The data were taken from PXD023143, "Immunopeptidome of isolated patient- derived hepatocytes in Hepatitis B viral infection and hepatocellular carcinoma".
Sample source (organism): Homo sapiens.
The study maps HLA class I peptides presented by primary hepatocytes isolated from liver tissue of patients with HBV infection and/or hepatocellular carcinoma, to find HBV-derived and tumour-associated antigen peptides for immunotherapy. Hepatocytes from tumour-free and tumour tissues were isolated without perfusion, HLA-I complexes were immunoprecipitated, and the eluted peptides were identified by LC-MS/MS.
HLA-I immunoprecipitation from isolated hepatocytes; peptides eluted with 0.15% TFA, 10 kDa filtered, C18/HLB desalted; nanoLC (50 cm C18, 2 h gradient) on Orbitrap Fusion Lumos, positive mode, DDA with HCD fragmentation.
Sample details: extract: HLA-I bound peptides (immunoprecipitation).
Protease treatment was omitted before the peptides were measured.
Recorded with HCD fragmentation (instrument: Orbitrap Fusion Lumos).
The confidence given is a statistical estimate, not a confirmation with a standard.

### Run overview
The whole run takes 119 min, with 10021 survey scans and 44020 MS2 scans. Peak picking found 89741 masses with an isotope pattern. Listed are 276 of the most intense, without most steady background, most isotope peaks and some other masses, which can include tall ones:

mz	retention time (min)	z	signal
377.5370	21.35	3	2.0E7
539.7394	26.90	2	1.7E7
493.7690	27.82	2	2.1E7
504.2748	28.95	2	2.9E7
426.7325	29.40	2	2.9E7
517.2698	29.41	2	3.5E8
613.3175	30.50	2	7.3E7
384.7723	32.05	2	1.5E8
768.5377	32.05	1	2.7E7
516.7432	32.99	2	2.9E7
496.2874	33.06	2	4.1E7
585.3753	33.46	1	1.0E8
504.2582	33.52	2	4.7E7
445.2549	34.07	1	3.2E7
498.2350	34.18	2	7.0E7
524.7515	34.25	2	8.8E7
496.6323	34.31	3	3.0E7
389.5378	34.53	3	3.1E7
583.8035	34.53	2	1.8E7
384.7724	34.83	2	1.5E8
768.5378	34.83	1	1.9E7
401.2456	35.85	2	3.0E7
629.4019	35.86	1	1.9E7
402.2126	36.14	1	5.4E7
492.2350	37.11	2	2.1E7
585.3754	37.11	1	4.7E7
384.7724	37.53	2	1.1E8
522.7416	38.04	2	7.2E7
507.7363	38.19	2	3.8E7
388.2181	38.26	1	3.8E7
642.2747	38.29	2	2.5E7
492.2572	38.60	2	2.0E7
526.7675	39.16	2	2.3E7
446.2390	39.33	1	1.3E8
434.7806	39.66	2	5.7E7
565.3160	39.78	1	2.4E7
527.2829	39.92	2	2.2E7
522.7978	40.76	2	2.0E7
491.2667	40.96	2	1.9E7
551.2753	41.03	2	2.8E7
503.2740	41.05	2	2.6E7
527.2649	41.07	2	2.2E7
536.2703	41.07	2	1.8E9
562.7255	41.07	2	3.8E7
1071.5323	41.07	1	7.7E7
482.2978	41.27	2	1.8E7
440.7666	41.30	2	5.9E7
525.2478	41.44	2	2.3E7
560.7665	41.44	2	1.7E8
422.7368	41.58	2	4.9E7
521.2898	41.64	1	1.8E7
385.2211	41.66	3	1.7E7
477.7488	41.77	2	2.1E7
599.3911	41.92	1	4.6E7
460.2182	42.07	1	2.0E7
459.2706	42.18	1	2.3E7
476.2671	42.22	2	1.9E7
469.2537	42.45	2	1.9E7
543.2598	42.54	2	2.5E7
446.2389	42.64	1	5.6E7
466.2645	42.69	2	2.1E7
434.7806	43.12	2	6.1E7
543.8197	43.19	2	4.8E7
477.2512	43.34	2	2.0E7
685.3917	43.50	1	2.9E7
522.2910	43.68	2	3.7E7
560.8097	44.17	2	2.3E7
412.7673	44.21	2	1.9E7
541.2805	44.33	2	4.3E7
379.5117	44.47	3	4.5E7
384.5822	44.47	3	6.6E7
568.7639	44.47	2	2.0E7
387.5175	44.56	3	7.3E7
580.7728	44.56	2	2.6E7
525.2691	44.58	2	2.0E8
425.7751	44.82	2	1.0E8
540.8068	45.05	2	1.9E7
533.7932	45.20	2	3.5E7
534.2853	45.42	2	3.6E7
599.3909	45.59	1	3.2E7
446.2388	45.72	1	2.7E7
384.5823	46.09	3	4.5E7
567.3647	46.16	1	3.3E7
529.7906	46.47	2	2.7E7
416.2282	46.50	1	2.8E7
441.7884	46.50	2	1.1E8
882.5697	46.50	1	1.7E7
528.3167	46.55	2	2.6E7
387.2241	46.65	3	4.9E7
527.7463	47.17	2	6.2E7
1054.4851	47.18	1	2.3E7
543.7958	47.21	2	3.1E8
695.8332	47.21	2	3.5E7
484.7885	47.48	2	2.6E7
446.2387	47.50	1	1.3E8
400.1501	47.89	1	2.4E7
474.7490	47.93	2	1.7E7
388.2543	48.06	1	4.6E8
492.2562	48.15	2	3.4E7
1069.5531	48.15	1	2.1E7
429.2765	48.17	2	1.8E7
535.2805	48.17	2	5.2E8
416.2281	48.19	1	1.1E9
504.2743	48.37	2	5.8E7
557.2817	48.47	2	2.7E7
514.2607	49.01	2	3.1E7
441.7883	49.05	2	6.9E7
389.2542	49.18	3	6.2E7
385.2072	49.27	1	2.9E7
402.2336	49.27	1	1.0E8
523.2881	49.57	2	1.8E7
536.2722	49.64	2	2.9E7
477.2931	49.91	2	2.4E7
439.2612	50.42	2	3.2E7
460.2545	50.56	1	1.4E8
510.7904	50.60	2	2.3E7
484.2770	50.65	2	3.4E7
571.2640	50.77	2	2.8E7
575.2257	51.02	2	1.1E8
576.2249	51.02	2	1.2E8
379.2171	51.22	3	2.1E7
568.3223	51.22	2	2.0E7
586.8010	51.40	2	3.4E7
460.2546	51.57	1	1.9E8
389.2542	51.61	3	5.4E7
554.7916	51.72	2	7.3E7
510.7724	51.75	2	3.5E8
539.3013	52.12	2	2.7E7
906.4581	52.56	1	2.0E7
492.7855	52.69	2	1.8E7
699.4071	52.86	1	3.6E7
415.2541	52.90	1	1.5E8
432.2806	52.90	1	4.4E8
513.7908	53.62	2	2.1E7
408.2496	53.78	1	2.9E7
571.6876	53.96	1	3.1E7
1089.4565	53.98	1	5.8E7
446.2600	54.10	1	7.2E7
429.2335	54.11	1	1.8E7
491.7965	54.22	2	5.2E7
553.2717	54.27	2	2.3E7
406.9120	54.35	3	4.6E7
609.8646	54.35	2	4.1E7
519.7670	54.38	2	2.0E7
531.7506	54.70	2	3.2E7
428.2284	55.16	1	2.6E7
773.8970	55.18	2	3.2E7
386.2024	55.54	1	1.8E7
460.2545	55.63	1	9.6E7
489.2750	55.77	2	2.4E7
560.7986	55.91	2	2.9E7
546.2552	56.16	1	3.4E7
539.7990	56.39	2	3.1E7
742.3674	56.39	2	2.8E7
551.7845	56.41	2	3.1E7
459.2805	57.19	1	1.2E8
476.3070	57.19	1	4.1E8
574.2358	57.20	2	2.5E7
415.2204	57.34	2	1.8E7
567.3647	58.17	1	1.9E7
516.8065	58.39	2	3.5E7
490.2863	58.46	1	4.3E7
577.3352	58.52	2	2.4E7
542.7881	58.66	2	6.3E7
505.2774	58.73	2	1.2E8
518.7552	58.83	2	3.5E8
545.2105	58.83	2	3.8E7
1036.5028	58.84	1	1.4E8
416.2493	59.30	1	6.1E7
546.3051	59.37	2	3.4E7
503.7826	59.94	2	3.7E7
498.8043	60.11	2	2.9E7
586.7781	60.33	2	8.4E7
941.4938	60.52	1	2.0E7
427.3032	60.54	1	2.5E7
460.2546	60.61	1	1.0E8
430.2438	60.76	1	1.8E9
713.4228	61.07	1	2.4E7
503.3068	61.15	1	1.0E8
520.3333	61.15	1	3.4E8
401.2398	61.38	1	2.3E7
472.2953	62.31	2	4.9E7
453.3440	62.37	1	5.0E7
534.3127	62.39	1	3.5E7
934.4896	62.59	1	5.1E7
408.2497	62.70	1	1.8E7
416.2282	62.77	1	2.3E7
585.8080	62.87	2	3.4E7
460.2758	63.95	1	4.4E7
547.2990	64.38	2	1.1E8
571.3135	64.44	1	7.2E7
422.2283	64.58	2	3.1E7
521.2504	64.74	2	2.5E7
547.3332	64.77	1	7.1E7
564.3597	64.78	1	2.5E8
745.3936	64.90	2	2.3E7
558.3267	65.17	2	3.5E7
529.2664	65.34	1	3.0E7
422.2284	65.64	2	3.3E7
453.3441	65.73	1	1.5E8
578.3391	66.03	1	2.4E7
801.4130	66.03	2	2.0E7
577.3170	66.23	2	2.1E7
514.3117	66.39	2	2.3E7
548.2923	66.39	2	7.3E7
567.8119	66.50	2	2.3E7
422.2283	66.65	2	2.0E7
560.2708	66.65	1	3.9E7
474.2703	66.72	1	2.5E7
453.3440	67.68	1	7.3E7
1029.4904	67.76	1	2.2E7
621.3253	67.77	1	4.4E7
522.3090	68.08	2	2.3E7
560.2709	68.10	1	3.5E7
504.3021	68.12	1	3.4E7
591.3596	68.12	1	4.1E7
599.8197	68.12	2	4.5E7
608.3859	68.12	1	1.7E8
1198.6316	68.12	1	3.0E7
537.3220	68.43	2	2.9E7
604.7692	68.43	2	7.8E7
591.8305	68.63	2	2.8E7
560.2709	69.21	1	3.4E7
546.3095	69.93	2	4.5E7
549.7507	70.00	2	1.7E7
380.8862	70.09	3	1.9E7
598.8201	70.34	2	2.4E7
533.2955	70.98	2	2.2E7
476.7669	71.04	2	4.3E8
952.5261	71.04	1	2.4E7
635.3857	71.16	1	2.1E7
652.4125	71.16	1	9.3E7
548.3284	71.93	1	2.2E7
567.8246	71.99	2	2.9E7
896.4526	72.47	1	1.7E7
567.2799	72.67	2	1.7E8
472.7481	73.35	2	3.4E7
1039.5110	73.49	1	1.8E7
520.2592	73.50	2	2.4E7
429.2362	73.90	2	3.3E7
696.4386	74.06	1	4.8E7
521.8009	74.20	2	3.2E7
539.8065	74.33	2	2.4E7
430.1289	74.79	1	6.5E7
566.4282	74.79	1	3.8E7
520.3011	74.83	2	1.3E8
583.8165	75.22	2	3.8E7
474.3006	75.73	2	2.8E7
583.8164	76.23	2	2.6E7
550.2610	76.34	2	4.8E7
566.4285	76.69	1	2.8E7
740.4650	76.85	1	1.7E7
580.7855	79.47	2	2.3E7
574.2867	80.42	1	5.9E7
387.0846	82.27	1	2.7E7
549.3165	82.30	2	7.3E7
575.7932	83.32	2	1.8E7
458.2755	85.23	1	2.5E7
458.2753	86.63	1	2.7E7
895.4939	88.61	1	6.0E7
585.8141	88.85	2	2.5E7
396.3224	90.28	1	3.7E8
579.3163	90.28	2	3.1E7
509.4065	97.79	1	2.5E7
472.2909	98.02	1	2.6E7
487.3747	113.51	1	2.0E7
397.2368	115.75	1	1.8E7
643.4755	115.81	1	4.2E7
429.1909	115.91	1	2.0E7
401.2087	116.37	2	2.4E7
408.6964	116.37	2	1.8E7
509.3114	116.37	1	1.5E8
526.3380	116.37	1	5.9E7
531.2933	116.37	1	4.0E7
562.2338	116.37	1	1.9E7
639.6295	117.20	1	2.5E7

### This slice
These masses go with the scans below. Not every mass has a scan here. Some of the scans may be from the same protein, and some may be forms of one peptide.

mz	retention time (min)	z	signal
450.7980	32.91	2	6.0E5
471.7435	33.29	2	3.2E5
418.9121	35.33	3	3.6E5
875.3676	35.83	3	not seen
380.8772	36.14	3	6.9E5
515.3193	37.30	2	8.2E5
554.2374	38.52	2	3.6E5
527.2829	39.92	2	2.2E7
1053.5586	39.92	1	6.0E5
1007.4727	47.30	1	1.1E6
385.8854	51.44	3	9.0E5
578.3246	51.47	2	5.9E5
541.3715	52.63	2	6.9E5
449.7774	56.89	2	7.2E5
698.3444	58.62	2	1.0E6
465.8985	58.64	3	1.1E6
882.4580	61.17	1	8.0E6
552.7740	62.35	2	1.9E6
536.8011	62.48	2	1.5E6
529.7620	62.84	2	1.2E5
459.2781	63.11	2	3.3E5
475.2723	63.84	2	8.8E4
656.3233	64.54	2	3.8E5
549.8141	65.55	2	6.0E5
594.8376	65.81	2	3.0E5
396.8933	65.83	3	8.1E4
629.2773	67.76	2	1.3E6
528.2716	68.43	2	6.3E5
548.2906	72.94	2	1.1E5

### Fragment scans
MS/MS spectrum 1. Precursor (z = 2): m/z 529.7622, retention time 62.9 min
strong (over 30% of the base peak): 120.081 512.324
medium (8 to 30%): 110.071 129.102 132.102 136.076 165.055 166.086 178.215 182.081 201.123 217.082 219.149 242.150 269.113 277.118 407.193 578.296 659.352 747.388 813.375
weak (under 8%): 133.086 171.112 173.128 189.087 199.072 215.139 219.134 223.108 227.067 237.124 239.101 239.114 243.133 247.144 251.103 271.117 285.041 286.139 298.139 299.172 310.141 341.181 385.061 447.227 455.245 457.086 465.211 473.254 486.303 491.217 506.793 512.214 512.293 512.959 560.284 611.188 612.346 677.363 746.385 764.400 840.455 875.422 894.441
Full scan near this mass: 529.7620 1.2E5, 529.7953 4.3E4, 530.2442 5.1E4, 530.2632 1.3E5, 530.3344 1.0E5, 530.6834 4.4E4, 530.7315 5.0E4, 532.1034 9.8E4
Top candidate: HTPELVSEF, 0.95
Source protein: Band 4.1-like protein 4B (EPB41L4B, Q9H329)
Ions assigned: immonium H = 110.07 | immonium F = 120.08 | y1 = 166.09 | b2 = 239.11 | y2-H2O = 277.12 | b8(2+) = 447.23 | b4 = 465.21 | b5-H2O = 560.28 | b5 = 578.30 | b6-H2O = 659.35 | b6 = 677.36 | b7-H2O = 746.39 | b7 = 764.40 | b8-H2O = 875.42

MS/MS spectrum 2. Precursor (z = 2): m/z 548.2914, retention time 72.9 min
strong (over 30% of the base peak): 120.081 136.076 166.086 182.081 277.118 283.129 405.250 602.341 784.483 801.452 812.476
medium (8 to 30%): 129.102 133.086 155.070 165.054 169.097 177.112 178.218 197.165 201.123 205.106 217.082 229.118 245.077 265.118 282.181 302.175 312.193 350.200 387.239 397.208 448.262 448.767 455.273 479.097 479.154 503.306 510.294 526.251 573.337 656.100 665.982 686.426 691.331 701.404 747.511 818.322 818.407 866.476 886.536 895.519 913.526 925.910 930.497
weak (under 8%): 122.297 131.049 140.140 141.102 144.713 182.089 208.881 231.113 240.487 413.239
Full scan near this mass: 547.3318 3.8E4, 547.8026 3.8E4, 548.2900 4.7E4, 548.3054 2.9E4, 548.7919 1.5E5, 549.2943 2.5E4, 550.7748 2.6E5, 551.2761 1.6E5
Top candidate: KYLPALDEF, 0.90
Source protein: Gem-associated protein 4 (GEMIN4, P57678)
Ions assigned: immonium F = 120.08 | immonium Y = 136.08 | y1 = 166.09 | y2-H2O = 277.12 | int. LPA = 282.18 | b3-H2O = 387.24 | int. PALD = 397.21 | b3 = 405.25 | int. PALDE = 526.25 | b5 = 573.34 | b6 = 686.43 | y6 = 691.33 | b7 = 801.45 | b8 = 930.50

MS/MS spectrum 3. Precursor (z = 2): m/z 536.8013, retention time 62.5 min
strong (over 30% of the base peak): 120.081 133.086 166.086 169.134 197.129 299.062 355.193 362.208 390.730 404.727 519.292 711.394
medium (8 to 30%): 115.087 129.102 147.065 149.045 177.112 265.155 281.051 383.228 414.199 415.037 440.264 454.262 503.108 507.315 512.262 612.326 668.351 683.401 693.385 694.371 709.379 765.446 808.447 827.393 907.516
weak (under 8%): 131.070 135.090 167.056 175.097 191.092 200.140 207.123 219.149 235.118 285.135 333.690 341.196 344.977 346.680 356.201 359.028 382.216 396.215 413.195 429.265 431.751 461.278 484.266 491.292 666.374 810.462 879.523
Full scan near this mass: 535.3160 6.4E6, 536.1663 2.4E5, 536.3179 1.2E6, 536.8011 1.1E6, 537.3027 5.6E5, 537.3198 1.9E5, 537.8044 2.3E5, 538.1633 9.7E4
Top candidate: AKHFQVPVF, 0.99
Source protein: Oncoprotein-induced transcript 3 protein (OIT3, Q8WWZ8)
Ions assigned: immonium F = 120.08 | y1 = 166.09 | b2 = 200.14 | y2 = 265.16 | b6(2+) = 356.20 | y3 = 362.21 | b7-NH3(2+) = 396.22 | b7(2+) = 404.73 | int. HFQ = 413.20 | b8(2+) = 454.26 | y4 = 461.28 | b4 = 484.27 | int. HFQV = 512.26 | b5 = 612.33 | a6 = 683.40 | b6-H2O = 693.39 | b6-NH3 = 694.37 | b6 = 711.39 | b7 = 808.45 | a8 = 879.52 | b8 = 907.52

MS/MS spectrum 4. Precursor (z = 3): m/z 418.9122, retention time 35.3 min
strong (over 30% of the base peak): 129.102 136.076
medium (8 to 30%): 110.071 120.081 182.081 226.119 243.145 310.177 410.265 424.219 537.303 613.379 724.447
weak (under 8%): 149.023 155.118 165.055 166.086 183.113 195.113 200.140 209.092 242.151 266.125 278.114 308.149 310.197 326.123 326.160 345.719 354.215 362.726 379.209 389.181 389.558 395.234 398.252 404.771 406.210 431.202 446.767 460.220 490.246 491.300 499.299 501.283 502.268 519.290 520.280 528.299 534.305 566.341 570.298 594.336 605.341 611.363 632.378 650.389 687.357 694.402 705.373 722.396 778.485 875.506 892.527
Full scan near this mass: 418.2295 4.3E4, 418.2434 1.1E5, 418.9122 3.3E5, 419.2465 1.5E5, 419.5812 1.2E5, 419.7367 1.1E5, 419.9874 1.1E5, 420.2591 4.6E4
Top candidate: AKYNKILNKY, 0.99
Source protein: Dedicator of cytokinesis protein 2 (DOCK2, Q92608)
Ions assigned: immonium Y = 136.08 | y1 = 182.08 | b2-NH3 = 183.11 | b2 = 200.14 | y2 = 310.18 | y9(3+) = 395.23 | y3-H2O = 406.21 | y3 = 424.22 | y7(2+) = 446.77 | b4-NH3 = 460.22 | y4-H2O = 519.29 | y4-NH3 = 520.28 | y8(2+) = 528.30 | int. KYNK = 534.31 | y4 = 537.30 | b5 = 605.34 | y5 = 650.39 | y6 = 778.49 | y7-NH3 = 875.51 | y7 = 892.53

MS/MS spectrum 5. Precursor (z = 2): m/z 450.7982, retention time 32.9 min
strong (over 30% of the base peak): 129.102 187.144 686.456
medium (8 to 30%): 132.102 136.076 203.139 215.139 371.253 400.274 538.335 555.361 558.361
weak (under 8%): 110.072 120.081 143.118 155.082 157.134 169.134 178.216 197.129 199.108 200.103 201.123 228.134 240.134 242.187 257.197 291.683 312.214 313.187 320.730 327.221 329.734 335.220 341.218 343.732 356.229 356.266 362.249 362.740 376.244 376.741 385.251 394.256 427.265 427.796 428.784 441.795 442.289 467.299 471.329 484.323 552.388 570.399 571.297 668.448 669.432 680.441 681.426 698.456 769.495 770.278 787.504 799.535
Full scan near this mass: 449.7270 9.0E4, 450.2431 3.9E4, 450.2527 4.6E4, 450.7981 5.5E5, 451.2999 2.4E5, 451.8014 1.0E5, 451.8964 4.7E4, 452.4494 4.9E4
Top candidate: TLKKVQAL, 0.99
Source protein: Coiled-coil domain-containing protein 106 (CCDC106, Q9BWC9)
Ions assigned: y1 = 132.10 | a2 = 187.14 | b2-H2O = 197.13 | int. QA = 200.10 | y2 = 203.14 | b2 = 215.14 | int. VQ = 228.13 | int. LK = 242.19 | int. KK = 257.20 | y3-H2O = 313.19 | y6-NH3(2+) = 335.22 | b6-NH3(2+) = 341.22 | y6(2+) = 343.73 | int. KVQ = 356.23 | int. KKV = 356.27 | b7-H2O(2+) = 376.24 | b7-NH3(2+) = 376.74 | b7(2+) = 385.25 | y7(2+) = 400.27 | int. KVQA = 427.27 | prec-H2O(2+) = 441.80 | prec-NH3(2+) = 442.29 | b4 = 471.33 | int. KKVQ = 484.32 | b5-H2O = 552.39 | y5 = 558.36 | b5 = 570.40 | y6-NH3 = 669.43 | b6-H2O = 680.44 | b6-NH3 = 681.43 | y6 = 686.46 | b6 = 698.46 | b7 = 769.50 | y7 = 799.54

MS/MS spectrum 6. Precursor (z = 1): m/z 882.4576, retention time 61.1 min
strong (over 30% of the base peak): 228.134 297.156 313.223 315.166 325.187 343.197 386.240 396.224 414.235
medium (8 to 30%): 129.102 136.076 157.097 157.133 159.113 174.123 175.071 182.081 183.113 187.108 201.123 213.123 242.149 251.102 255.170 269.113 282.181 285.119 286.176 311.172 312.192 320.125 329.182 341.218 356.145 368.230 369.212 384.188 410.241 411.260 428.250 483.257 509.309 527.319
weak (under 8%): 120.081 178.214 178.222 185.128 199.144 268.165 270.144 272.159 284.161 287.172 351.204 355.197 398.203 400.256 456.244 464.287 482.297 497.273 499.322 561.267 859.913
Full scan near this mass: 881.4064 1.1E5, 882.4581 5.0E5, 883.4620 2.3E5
Top candidate: SVVGAISSY, 0.99
Source protein: Xylulose kinase (XYLB, O75191)
Ions assigned: immonium Y = 136.08 | a2 = 159.11 | y1 = 182.08 | b2 = 187.11 | int. VGA = 228.13 | int. GAI = 242.15 | y2-H2O = 251.10 | y2 = 269.11 | int. AIS = 272.16 | b3 = 286.18 | b4-H2O = 325.19 | int. GAIS = 329.18 | int. VGAI = 341.22 | b4 = 343.20 | y3 = 356.15 | a5 = 386.24 | b5-H2O = 396.22 | b5 = 414.24 | a6 = 499.32 | b6-H2O = 509.31 | b6 = 527.32

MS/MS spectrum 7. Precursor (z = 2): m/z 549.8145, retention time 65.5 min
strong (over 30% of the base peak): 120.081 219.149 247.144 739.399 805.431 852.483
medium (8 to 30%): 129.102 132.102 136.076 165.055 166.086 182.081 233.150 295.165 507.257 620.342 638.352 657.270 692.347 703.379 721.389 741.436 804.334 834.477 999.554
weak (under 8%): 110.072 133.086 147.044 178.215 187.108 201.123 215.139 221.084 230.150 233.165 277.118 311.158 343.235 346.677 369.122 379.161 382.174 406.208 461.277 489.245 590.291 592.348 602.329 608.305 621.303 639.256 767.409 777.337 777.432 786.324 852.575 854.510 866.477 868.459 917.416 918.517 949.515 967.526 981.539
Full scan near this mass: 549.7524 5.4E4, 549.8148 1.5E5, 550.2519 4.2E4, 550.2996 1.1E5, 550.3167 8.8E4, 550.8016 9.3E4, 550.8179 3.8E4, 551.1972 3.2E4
Top candidate: VFLTKGGYTL, 0.99
Source protein: Hemopexin (HPX, P02790)
Ions assigned: immonium F = 120.08 | y1 = 132.10 | immonium Y = 136.08 | y2-H2O = 215.14 | a2 = 219.15 | int. TK = 230.15 | y2 = 233.15 | b2 = 247.14 | int. LTK = 343.24 | int. GGYT = 379.16 | int. KGGY = 406.21 | b4 = 461.28 | y6-H2O = 620.34 | y6 = 638.35 | y7-H2O = 721.39 | y7 = 739.40 | y8-H2O = 834.48 | y8 = 852.48 | b8 = 866.48 | b9-H2O = 949.52 | b9 = 967.53 | y9-H2O = 981.54 | y9 = 999.55

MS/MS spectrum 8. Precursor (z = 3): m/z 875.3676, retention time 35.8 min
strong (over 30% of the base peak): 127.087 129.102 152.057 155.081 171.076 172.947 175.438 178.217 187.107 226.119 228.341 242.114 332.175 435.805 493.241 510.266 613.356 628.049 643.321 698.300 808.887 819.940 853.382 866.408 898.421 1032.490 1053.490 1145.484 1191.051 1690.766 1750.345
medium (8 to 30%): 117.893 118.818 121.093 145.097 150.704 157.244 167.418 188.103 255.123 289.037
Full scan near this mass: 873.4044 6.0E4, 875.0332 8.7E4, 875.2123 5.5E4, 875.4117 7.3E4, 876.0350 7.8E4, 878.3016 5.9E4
Top candidate: no reliable match

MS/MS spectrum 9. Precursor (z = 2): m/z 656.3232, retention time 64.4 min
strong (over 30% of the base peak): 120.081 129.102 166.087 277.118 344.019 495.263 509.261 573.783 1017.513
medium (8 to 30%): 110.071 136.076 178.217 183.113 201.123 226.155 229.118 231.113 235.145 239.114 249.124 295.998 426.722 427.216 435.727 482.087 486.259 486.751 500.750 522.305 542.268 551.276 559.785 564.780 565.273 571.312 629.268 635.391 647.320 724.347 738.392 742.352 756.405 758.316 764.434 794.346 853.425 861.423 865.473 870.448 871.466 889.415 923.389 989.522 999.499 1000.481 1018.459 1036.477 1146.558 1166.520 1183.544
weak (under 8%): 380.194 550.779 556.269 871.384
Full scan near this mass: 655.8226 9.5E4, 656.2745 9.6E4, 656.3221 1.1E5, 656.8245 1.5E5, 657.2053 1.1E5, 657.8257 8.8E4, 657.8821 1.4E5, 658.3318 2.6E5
Top candidate: KFLEHTNFEF, 0.99
Source protein: Dedicator of cytokinesis protein 2 (DOCK2, Q92608)
Ions assigned: immonium H = 110.07 | immonium F = 120.08 | y1 = 166.09 | int. HT = 239.11 | y2-H2O = 277.12 | int. LEH = 380.19 | b7-H2O(2+) = 426.72 | b7-NH3(2+) = 427.22 | b7(2+) = 435.73 | b8-NH3(2+) = 500.75 | b8(2+) = 509.26 | b9-H2O(2+) = 564.78 | b9-NH3(2+) = 565.27 | b9(2+) = 573.78 | prec-H2O(2+) = 647.32 | b6-H2O = 738.39 | b6 = 756.41 | y6 = 794.35 | b7-NH3 = 853.43 | b7 = 870.45 | y7 = 923.39 | a8 = 989.52 | b8-H2O = 999.50 | b8-NH3 = 1000.48 | b8 = 1017.51 | y8-H2O = 1018.46 | y8 = 1036.48 | b9 = 1146.56 | y9-NH3 = 1166.52 | y9 = 1183.54

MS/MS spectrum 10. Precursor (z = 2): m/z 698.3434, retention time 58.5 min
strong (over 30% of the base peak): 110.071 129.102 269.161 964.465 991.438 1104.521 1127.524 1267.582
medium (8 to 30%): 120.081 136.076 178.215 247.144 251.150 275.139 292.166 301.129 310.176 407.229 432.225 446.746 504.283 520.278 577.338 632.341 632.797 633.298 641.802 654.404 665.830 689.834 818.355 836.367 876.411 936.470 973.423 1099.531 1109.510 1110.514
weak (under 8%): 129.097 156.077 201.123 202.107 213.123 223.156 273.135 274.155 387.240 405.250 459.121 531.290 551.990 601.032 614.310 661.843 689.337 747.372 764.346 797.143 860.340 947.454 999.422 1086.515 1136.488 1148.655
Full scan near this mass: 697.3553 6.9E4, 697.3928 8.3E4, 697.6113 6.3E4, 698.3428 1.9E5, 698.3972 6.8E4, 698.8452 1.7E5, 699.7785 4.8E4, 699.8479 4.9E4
Top candidate: KYLDEDTVYHL, 0.99
Source protein: S-adenosylmethionine synthase isoform type-1 (MAT1A, Q00266)
Ions assigned: immonium H = 110.07 | immonium Y = 136.08 | int. TV = 201.12 | y2-H2O = 251.15 | y2 = 269.16 | int. YH-CO = 273.14 | b2-H2O = 274.16 | b2-NH3 = 275.14 | b2 = 292.17 | int. YH = 301.13 | b3-H2O = 387.24 | b3 = 405.25 | y3 = 432.23 | b4 = 520.28 | y4 = 531.29 | y5 = 632.34 | b10(2+) = 632.80 | b10(2+) isotope = 633.30 | prec-H2O(2+) = 689.34 | prec-NH3(2+) = 689.83 | y6 = 747.37 | b6 = 764.35 | y7 = 876.41 | a8 = 936.47 | b8 = 964.47 | y8-H2O = 973.42 | y8 = 991.44 | y9-H2O = 1086.52 | a9 = 1099.53 | y9 = 1104.52 | b9-H2O = 1109.51 | b9-H2O isotope = 1110.51 | b9 = 1127.52 | y10 = 1267.58

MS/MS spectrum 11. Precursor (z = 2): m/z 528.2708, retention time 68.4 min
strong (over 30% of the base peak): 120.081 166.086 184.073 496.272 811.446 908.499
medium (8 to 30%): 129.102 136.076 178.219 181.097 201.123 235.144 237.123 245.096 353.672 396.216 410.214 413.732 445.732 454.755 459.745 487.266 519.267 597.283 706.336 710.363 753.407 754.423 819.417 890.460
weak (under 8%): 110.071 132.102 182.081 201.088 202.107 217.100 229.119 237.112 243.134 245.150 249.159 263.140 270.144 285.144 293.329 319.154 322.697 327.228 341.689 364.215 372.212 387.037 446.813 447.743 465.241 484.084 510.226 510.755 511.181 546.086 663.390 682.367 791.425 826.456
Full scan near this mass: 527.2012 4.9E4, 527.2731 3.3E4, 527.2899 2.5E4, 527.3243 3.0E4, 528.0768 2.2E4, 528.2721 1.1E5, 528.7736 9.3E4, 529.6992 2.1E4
Top candidate: M(+15.99)PGTRFIAF, 0.99
Source protein: RNA/RNP complex-1-interacting phosphatase (DUSP11, O75319)
Ions assigned: immonium F = 120.08 | y1 = 166.09 | b2-CH4SO = 181.10 | a2 = 217.10 | y2 = 237.12 | b2 = 245.10 | b6(2+) = 353.67 | b7(2+) = 410.21 | b8(2+) = 445.73 | y8(2+) = 454.76 | prec-CH4SO(2+) = 496.27 | prec-H2O(2+) = 519.27 | b6 = 706.34 | y6 = 754.42 | a7 = 791.43 | y7 = 811.45 | b7 = 819.42 | b8-CH4SO = 826.46 | b8 = 890.46 | y8 = 908.50

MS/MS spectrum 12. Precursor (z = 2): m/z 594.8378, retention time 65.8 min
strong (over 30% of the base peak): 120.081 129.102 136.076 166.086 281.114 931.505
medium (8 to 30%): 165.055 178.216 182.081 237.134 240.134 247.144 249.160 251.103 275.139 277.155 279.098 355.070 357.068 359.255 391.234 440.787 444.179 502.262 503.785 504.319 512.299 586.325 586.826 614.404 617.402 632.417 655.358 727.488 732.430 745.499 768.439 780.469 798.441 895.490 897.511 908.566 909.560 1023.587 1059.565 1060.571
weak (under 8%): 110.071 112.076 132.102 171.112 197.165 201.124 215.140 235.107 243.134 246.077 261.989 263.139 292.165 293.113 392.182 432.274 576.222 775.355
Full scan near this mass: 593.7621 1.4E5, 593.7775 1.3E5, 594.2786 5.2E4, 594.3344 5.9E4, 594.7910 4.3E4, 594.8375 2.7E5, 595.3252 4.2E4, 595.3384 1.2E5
Top candidate: KYVKILYDF, 0.99
Source protein: Epidermal growth factor receptor kinase substrate 8-like protein 2 (EPS8L2, Q9H6S3)
Ions assigned: immonium F = 120.08 | immonium Y = 136.08 | y1 = 166.09 | b2-NH3 = 275.14 | y2 = 281.11 | b2 = 292.17 | b3 = 391.23 | int. LYD = 392.18 | y3 = 444.18 | b8-NH3(2+) = 503.79 | int. YVKI = 504.32 | b8(2+) = 512.30 | prec-NH3(2+) = 586.33 | prec-NH3(2+) isotope = 586.83 | b5-H2O = 614.40 | b5 = 632.42 | b6-H2O = 727.49 | b6 = 745.50 | y6 = 798.44 | y7 = 897.51 | b7 = 908.57 | b8 = 1023.59 | y8 = 1060.57

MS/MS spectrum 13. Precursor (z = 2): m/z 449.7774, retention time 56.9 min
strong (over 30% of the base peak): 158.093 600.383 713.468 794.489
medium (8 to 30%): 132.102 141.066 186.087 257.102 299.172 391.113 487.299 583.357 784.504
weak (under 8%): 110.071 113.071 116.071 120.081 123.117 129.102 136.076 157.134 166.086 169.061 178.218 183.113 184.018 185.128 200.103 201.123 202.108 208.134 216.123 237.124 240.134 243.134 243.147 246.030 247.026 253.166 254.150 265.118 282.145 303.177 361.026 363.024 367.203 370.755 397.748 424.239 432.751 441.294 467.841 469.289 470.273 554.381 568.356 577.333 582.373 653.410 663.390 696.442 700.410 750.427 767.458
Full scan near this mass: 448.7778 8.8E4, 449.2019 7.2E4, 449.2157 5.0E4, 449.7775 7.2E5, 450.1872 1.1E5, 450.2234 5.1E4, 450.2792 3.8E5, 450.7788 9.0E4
Top candidate: NALLRAQL, 0.95
Source protein: Upstream stimulatory factor 2 (USF2, Q15853)
Ions assigned: y1 = 132.10 | int. AL-CO = 157.13 | a2 = 158.09 | b2-NH3 = 169.06 | int. AL = 185.13 | b2 = 186.09 | int. AQ = 200.10 | y2-NH3 = 243.13 | b3-NH3 = 282.15 | b3 = 299.17 | y4-H2O = 469.29 | y4-NH3 = 470.27 | y4 = 487.30 | b5 = 568.36 | y5-NH3 = 583.36 | y5 = 600.38 | y6-NH3 = 696.44 | y6 = 713.47 | b7-NH3 = 750.43 | b7 = 767.46 | y7 = 784.50

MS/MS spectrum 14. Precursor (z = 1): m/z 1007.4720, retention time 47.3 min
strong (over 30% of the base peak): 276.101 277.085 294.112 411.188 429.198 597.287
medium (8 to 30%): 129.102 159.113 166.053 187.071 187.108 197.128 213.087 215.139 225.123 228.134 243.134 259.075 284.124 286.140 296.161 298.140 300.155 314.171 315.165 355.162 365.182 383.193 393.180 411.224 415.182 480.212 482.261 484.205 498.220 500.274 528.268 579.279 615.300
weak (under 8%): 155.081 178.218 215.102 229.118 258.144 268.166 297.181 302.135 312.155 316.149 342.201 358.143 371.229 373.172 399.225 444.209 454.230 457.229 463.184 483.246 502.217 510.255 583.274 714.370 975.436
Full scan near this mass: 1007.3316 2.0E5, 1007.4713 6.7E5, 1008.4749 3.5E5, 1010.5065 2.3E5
Top candidate: EIADVSVQM(+15.99), 0.99
Source protein: Protein ILRUN (ILRUN, Q9H6K1)
Ions assigned: y1 = 166.05 | a2 = 215.14 | b2 = 243.13 | y2-H2O = 276.10 | int. DVS-H2O = 284.12 | int. ADV = 286.14 | y2 = 294.11 | int. IAD = 300.16 | int. DVS = 302.14 | b3 = 314.17 | int. SVQ = 315.17 | int. ADVS = 373.17 | y3 = 393.18 | int. IADV = 399.23 | b4-H2O = 411.19 | b4 = 429.20 | y4-NH3 = 463.18 | y4 = 480.21 | a5 = 500.27 | b5-H2O = 510.26 | b5 = 528.27 | y5 = 579.28 | b6-H2O = 597.29 | b6 = 615.30 | b7 = 714.37

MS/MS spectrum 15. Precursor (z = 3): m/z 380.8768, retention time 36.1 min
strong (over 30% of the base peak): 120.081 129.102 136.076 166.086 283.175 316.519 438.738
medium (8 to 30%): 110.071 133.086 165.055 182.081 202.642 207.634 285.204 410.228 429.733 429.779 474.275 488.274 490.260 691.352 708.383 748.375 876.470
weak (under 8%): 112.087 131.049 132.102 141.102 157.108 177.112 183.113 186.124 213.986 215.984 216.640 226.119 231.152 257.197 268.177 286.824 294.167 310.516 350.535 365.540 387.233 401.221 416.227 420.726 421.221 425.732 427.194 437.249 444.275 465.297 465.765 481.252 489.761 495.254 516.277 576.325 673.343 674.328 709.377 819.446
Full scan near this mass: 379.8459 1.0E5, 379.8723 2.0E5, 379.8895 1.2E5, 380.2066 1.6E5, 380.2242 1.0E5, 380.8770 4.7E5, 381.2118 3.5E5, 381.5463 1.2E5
Top candidate: RKFGSDKGVF, 0.99
Source protein: Docking protein 3 (DOK3, Q7L591)
Ions assigned: immonium R-NH3 = 112.09 | immonium F = 120.08 | y1 = 166.09 | int. KG = 186.12 | b3-H2O(2+) = 207.63 | b3(2+) = 216.64 | b2-NH3 = 268.18 | b2 = 285.20 | b7-H2O(2+) = 401.22 | b7(2+) = 410.23 | b8-H2O(2+) = 429.73 | b8(2+) = 438.74 | b9(2+) = 488.27 | b5 = 576.33 | b6-H2O = 673.34 | b6-NH3 = 674.33 | b6 = 691.35 | b7 = 819.45 | b8 = 876.47

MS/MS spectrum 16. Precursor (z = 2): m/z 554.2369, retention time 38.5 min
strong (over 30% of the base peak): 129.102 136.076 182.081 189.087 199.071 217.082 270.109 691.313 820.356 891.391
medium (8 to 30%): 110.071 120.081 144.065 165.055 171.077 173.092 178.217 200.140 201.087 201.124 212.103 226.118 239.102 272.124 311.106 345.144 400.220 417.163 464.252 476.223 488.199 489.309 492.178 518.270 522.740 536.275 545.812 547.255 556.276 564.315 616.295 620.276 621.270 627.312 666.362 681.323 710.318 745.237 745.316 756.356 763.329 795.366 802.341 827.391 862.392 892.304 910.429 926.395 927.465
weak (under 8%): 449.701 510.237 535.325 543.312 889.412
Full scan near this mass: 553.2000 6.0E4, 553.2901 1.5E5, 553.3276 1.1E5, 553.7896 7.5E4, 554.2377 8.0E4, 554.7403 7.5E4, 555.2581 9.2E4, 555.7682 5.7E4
Top candidate: DTAEAKM(+15.99)YY, 0.99
Source protein: Protein O-mannosyl-transferase TMTC1 (TMTC1, Q8IUR5)
Ions assigned: immonium Y = 136.08 | int. TA = 173.09 | y1 = 182.08 | a2 = 189.09 | b2-H2O = 199.07 | int. AK = 200.14 | int. AE = 201.09 | b2 = 217.08 | b3-H2O = 270.11 | int. AEA = 272.12 | int. M(+15.99)Y = 311.11 | y2 = 345.14 | int. AEAK = 400.22 | b4 = 417.16 | b5 = 488.20 | y3 = 492.18 | int. AKM(+15.99)Y = 510.24 | y4-CH4SO = 556.28 | b6 = 616.30 | y4 = 620.28 | y5-CH4SO = 627.31 | y5 = 691.31 | b7-H2O = 745.32 | y6-CH4SO = 756.36 | b7 = 763.33 | y6-H2O = 802.34 | y6 = 820.36 | y7-CH4SO = 827.39 | b8-CH4SO = 862.39 | y7 = 891.39 | b8 = 926.40

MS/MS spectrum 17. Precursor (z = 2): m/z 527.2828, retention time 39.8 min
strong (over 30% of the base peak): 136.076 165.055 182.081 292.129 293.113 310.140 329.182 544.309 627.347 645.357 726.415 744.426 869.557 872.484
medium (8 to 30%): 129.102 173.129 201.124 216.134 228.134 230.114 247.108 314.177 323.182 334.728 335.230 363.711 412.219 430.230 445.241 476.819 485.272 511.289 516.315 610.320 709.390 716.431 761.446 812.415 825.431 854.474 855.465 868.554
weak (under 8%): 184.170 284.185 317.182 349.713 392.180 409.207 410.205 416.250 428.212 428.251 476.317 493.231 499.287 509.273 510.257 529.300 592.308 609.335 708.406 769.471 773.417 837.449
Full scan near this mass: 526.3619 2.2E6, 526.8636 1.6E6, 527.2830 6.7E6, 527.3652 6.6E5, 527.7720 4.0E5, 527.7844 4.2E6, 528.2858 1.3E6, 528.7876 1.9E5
Top candidate: SKTQVTVQY, 0.99
Source protein: S-adenosylmethionine synthase isoform type-1 (MAT1A, Q00266) (or a close relative)
Ions assigned: immonium Y = 136.08 | int. VT-CO = 173.13 | y1 = 182.08 | int. VT = 201.12 | b2 = 216.13 | int. QV = 228.13 | int. TQ = 230.11 | y2-H2O = 292.13 | y2-NH3 = 293.11 | y2 = 310.14 | b6-H2O(2+) = 314.18 | b3 = 317.18 | b6(2+) = 323.18 | int. TQV = 329.18 | b7-H2O(2+) = 363.71 | y3-NH3 = 392.18 | y3 = 409.21 | b4-NH3 = 428.21 | int. QVTV = 428.25 | int. TQVT = 430.23 | b4 = 445.24 | y4-NH3 = 493.23 | y4 = 510.26 | a5 = 516.32 | b5 = 544.31 | b6-H2O = 627.35 | b6 = 645.36 | a7 = 716.43 | b7-H2O = 726.42 | b7 = 744.43 | b8-H2O = 854.47 | b8-NH3 = 855.47 | b8 = 872.48

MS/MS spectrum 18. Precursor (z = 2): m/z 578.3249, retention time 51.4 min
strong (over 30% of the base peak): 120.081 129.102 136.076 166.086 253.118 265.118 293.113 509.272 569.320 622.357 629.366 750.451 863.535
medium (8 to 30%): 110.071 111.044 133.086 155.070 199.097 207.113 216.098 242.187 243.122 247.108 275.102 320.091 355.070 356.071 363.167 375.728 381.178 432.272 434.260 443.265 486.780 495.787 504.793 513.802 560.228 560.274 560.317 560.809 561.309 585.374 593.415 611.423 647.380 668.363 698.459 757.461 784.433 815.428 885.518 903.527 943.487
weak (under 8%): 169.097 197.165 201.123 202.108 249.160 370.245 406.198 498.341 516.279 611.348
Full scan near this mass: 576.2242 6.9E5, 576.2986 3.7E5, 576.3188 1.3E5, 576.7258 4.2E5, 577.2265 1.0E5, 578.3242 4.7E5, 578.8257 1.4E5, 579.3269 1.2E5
Top candidate: EYLKIKQSF, 0.99
Source protein: E3 ubiquitin-protein ligase RNF180 (RNF180, Q86T96)
Ions assigned: immonium F = 120.08 | immonium Y = 136.08 | y1 = 166.09 | int. QS = 216.10 | int. LK = 242.19 | y2 = 253.12 | a2 = 265.12 | b2-H2O = 275.10 | b2 = 293.11 | y3-H2O = 363.17 | int. IKQ = 370.25 | y6(2+) = 375.73 | y3 = 381.18 | b3 = 406.20 | y7(2+) = 432.27 | b7-H2O(2+) = 443.27 | b8-H2O(2+) = 486.78 | b8(2+) = 495.79 | int. KIKQ = 498.34 | y8-H2O(2+) = 504.79 | y4 = 509.27 | y8(2+) = 513.80 | b4-H2O = 516.28 | prec-H2O(2+) = 569.32 | y5 = 622.36 | b5-H2O = 629.37 | b5 = 647.38 | y6 = 750.45 | b6-H2O = 757.46 | y7 = 863.54 | b7-H2O = 885.52 | b7 = 903.53

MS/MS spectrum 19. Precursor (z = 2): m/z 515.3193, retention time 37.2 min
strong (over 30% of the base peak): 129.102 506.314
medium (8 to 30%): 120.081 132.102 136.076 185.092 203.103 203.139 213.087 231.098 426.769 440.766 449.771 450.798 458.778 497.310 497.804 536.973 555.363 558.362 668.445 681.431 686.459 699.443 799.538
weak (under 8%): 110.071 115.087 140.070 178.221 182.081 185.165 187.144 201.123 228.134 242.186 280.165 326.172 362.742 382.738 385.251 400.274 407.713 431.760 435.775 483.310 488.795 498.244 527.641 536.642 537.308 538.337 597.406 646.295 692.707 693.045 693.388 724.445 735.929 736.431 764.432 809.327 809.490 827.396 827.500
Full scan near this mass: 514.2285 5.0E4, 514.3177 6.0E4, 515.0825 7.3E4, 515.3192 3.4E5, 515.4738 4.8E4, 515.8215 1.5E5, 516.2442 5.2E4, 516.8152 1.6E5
Compared with scan 5, the neutral mass is about 129.04 Da heavier. Recurring here: scan 5's y1, y2, y5, y6, y7 and y7(2+). Moved by the same mass, divided by the ion's charge: scan 5's b5 to 699.44 (b6 here), b6 to 827.50 (b7 here), b7(2+) to 449.77 (b8(2+) here).
Top candidate: ETLKKVQAL, 0.99
Source protein: Coiled-coil domain-containing protein 106 (CCDC106, Q9BWC9)
Ions assigned: y1 = 132.10 | a2 = 203.10 | y2 = 203.14 | b2-H2O = 213.09 | int. VQ = 228.13 | b2 = 231.10 | int. LK = 242.19 | b3-H2O = 326.17 | y7(2+) = 400.27 | b8-H2O(2+) = 440.77 | b8(2+) = 449.77 | y8(2+) = 450.80 | prec-H2O(2+) = 506.31 | y5 = 558.36 | b6-H2O = 681.43 | y6 = 686.46 | b6 = 699.44 | y7 = 799.54 | b7-H2O = 809.49 | b7 = 827.50

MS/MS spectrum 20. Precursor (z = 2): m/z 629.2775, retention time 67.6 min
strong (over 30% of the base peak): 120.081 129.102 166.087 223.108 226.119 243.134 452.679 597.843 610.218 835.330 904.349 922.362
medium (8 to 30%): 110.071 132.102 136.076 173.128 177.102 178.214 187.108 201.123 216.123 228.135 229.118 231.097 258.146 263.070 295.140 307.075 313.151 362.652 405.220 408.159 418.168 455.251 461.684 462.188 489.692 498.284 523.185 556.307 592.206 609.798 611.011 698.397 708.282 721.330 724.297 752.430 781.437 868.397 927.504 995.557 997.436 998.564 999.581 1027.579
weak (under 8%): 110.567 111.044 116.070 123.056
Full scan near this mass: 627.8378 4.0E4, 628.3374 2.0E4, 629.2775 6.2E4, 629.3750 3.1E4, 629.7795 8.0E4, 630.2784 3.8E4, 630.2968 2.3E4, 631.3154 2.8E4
Top candidate: PYM(+15.99)DSPQSIGF, 0.99
Source protein: Protein-L-isoaspartate(D-aspartate) O-methyltransferase (PCMT1, P22061)
Ions assigned: immonium F = 120.08 | immonium Y = 136.08 | y1 = 166.09 | int. SI-CO = 173.13 | int. SI = 201.12 | y2 = 223.11 | int. PQ = 226.12 | int. SIG = 258.15 | int. M(+15.99)D = 263.07 | int. SPQ-H2O = 295.14 | int. SPQ = 313.15 | b3 = 408.16 | b4 = 523.19 | b5-H2O = 592.21 | b5 = 610.22 | b7 = 835.33 | b8-H2O = 904.35 | b8 = 922.36 | y9 = 997.44

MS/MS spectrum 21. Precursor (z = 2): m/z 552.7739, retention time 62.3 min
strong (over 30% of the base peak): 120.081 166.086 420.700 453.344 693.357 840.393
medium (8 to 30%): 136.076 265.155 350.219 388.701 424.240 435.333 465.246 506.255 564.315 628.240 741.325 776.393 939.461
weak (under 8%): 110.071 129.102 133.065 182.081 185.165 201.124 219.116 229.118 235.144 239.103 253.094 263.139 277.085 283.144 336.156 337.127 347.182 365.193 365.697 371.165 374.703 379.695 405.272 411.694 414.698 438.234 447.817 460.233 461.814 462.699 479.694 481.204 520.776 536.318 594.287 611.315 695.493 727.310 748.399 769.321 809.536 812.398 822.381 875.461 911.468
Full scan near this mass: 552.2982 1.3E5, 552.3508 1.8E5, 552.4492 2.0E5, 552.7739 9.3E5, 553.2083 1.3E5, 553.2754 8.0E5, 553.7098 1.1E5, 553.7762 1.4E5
Top candidate: VLHDVEM(+15.99)VF, 0.99
Source protein: Dedicator of cytokinesis protein 2 (DOCK2, Q92608)
Ions assigned: immonium H = 110.07 | immonium F = 120.08 | y1 = 166.09 | a2 = 185.17 | int. VE-CO = 201.12 | int. VE = 229.12 | int. HD = 253.09 | y2 = 265.16 | int. EM(+15.99) = 277.09 | b6(2+) = 347.18 | b3 = 350.22 | b7-H2O(2+) = 411.69 | b7(2+) = 420.70 | b4 = 465.25 | int. HDVE = 481.20 | prec-CH4SO(2+) = 520.78 | a5 = 536.32 | b5 = 564.32 | b6 = 693.36 | b7-CH4SO = 776.39 | a7 = 812.40 | b7-H2O = 822.38 | b7 = 840.39 | b8-CH4SO = 875.46 | a8 = 911.47 | b8 = 939.46

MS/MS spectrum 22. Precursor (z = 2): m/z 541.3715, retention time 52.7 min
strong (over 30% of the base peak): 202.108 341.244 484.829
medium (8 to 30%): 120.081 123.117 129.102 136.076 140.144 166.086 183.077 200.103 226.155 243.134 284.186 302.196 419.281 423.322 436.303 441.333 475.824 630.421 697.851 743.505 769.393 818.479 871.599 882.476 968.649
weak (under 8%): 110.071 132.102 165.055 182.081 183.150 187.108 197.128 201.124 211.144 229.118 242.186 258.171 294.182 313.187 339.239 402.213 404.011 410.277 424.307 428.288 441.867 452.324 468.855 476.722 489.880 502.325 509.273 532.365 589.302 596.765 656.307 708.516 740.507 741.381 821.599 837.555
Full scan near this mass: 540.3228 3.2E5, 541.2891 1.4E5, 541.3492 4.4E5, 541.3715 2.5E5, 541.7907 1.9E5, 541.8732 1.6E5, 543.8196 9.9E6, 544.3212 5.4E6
Top candidate: LPKLKKLEL, 0.99
Source protein: Acidic leucine-rich nuclear phosphoprotein 32 family member B (ANP32B, Q92688)
Ions assigned: y1 = 132.10 | a2 = 183.15 | b2 = 211.14 | y2-H2O = 243.13 | b3 = 339.24 | y7(2+) = 436.30 | b4 = 452.32 | b8(2+) = 475.82 | y8(2+) = 484.83 | y4 = 502.33 | prec-H2O(2+) = 532.37 | y5 = 630.42 | b6 = 708.52 | y6 = 743.51 | b7 = 821.60 | y7 = 871.60 | y8 = 968.65

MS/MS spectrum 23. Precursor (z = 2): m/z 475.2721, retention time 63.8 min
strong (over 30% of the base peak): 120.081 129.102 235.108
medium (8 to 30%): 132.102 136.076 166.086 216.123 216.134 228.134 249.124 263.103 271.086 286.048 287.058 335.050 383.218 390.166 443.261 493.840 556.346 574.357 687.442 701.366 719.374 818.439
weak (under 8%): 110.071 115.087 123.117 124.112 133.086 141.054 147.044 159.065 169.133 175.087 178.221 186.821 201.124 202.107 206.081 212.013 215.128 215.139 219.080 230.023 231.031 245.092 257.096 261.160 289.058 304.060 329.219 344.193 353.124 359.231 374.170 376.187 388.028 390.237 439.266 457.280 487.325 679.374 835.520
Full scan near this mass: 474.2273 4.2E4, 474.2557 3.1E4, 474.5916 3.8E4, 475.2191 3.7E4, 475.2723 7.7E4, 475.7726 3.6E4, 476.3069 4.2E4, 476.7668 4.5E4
Top candidate: DFISKQVL, 0.99
Source protein: Microtubule-associated tumor suppressor 1 (MTUS1, Q9ULD2)
Ions assigned: immonium F = 120.08 | y1 = 132.10 | int. IS = 201.12 | int. SK = 216.13 | int. QV = 228.13 | a2 = 235.11 | b2-H2O = 245.09 | int. FI = 261.16 | b2 = 263.10 | int. ISK = 329.22 | int. SKQ = 344.19 | y3 = 359.23 | b3 = 376.19 | int. SKQV = 443.26 | int. ISKQ = 457.28 | y4 = 487.33 | y5-H2O = 556.35 | y5 = 574.36 | y6 = 687.44 | b6-H2O = 701.37 | b6 = 719.37 | b7 = 818.44

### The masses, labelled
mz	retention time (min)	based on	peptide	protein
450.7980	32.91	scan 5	TLKKVQAL	CCDC106
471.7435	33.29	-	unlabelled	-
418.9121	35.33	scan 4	AKYNKILNKY	DOCK2
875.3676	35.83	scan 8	unlabelled	-
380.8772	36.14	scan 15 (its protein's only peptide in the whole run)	RKFGSDKGVF	DOK3 (rests on one peptide)
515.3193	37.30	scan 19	ETLKKVQAL	CCDC106
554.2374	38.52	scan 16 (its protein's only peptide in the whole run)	DTAEAKM(+15.99)YY	TMTC1 (rests on one peptide)
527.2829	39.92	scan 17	SKTQVTVQY	MAT1A (or a close relative)
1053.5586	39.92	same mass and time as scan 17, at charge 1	SKTQVTVQY	MAT1A (or a close relative)
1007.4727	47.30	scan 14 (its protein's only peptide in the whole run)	EIADVSVQM(+15.99)	ILRUN (rests on one peptide)
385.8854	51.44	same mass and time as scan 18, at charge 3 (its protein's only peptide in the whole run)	EYLKIKQSF	RNF180 (rests on one peptide)
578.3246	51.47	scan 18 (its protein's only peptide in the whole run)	EYLKIKQSF	RNF180 (rests on one peptide)
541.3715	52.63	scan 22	LPKLKKLEL	ANP32B
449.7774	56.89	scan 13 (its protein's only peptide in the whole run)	NALLRAQL	USF2 (rests on one peptide)
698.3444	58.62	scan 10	KYLDEDTVYHL	MAT1A
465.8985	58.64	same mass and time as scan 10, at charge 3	KYLDEDTVYHL	MAT1A
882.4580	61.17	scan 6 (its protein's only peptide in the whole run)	SVVGAISSY	XYLB (rests on one peptide)
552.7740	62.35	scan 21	VLHDVEM(+15.99)VF	DOCK2
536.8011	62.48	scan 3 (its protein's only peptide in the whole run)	AKHFQVPVF	OIT3 (rests on one peptide)
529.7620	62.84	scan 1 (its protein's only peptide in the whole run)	HTPELVSEF	EPB41L4B (rests on one peptide)
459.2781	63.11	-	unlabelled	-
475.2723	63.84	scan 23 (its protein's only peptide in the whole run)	DFISKQVL	MTUS1 (rests on one peptide)
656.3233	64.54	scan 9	KFLEHTNFEF	DOCK2
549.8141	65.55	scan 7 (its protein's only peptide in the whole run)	VFLTKGGYTL	HPX (rests on one peptide)
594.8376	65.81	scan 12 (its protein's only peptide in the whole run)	KYVKILYDF	EPS8L2 (rests on one peptide)
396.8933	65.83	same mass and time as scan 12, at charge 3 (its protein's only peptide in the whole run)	KYVKILYDF	EPS8L2 (rests on one peptide)
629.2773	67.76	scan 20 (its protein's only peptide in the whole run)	PYM(+15.99)DSPQSIGF	PCMT1 (rests on one peptide)
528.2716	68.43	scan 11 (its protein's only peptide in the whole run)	M(+15.99)PGTRFIAF	DUSP11 (rests on one peptide)
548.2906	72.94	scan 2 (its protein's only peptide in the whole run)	KYLPALDEF	GEMIN4 (rests on one peptide)

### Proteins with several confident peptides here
- Scans 4, 9 and 21: 3 peptides of Dedicator of cytokinesis protein 2 (DOCK2, Q92608). These scans cover residues 802-810, 1014-1023 and 1050-1059 of its 1830 residues.
- Scans 5 and 19: 2 peptides of Coiled-coil domain-containing protein 106 (CCDC106, Q9BWC9). These scans cover residues 257-265 of its 280 residues.
- Scans 10 and 17: 2 peptides of S-adenosylmethionine synthase isoform type-1 (MAT1A, Q00266). These scans cover residues 180-188 and 234-244 of its 395 residues. 1 of the peptides could also come from a close relative.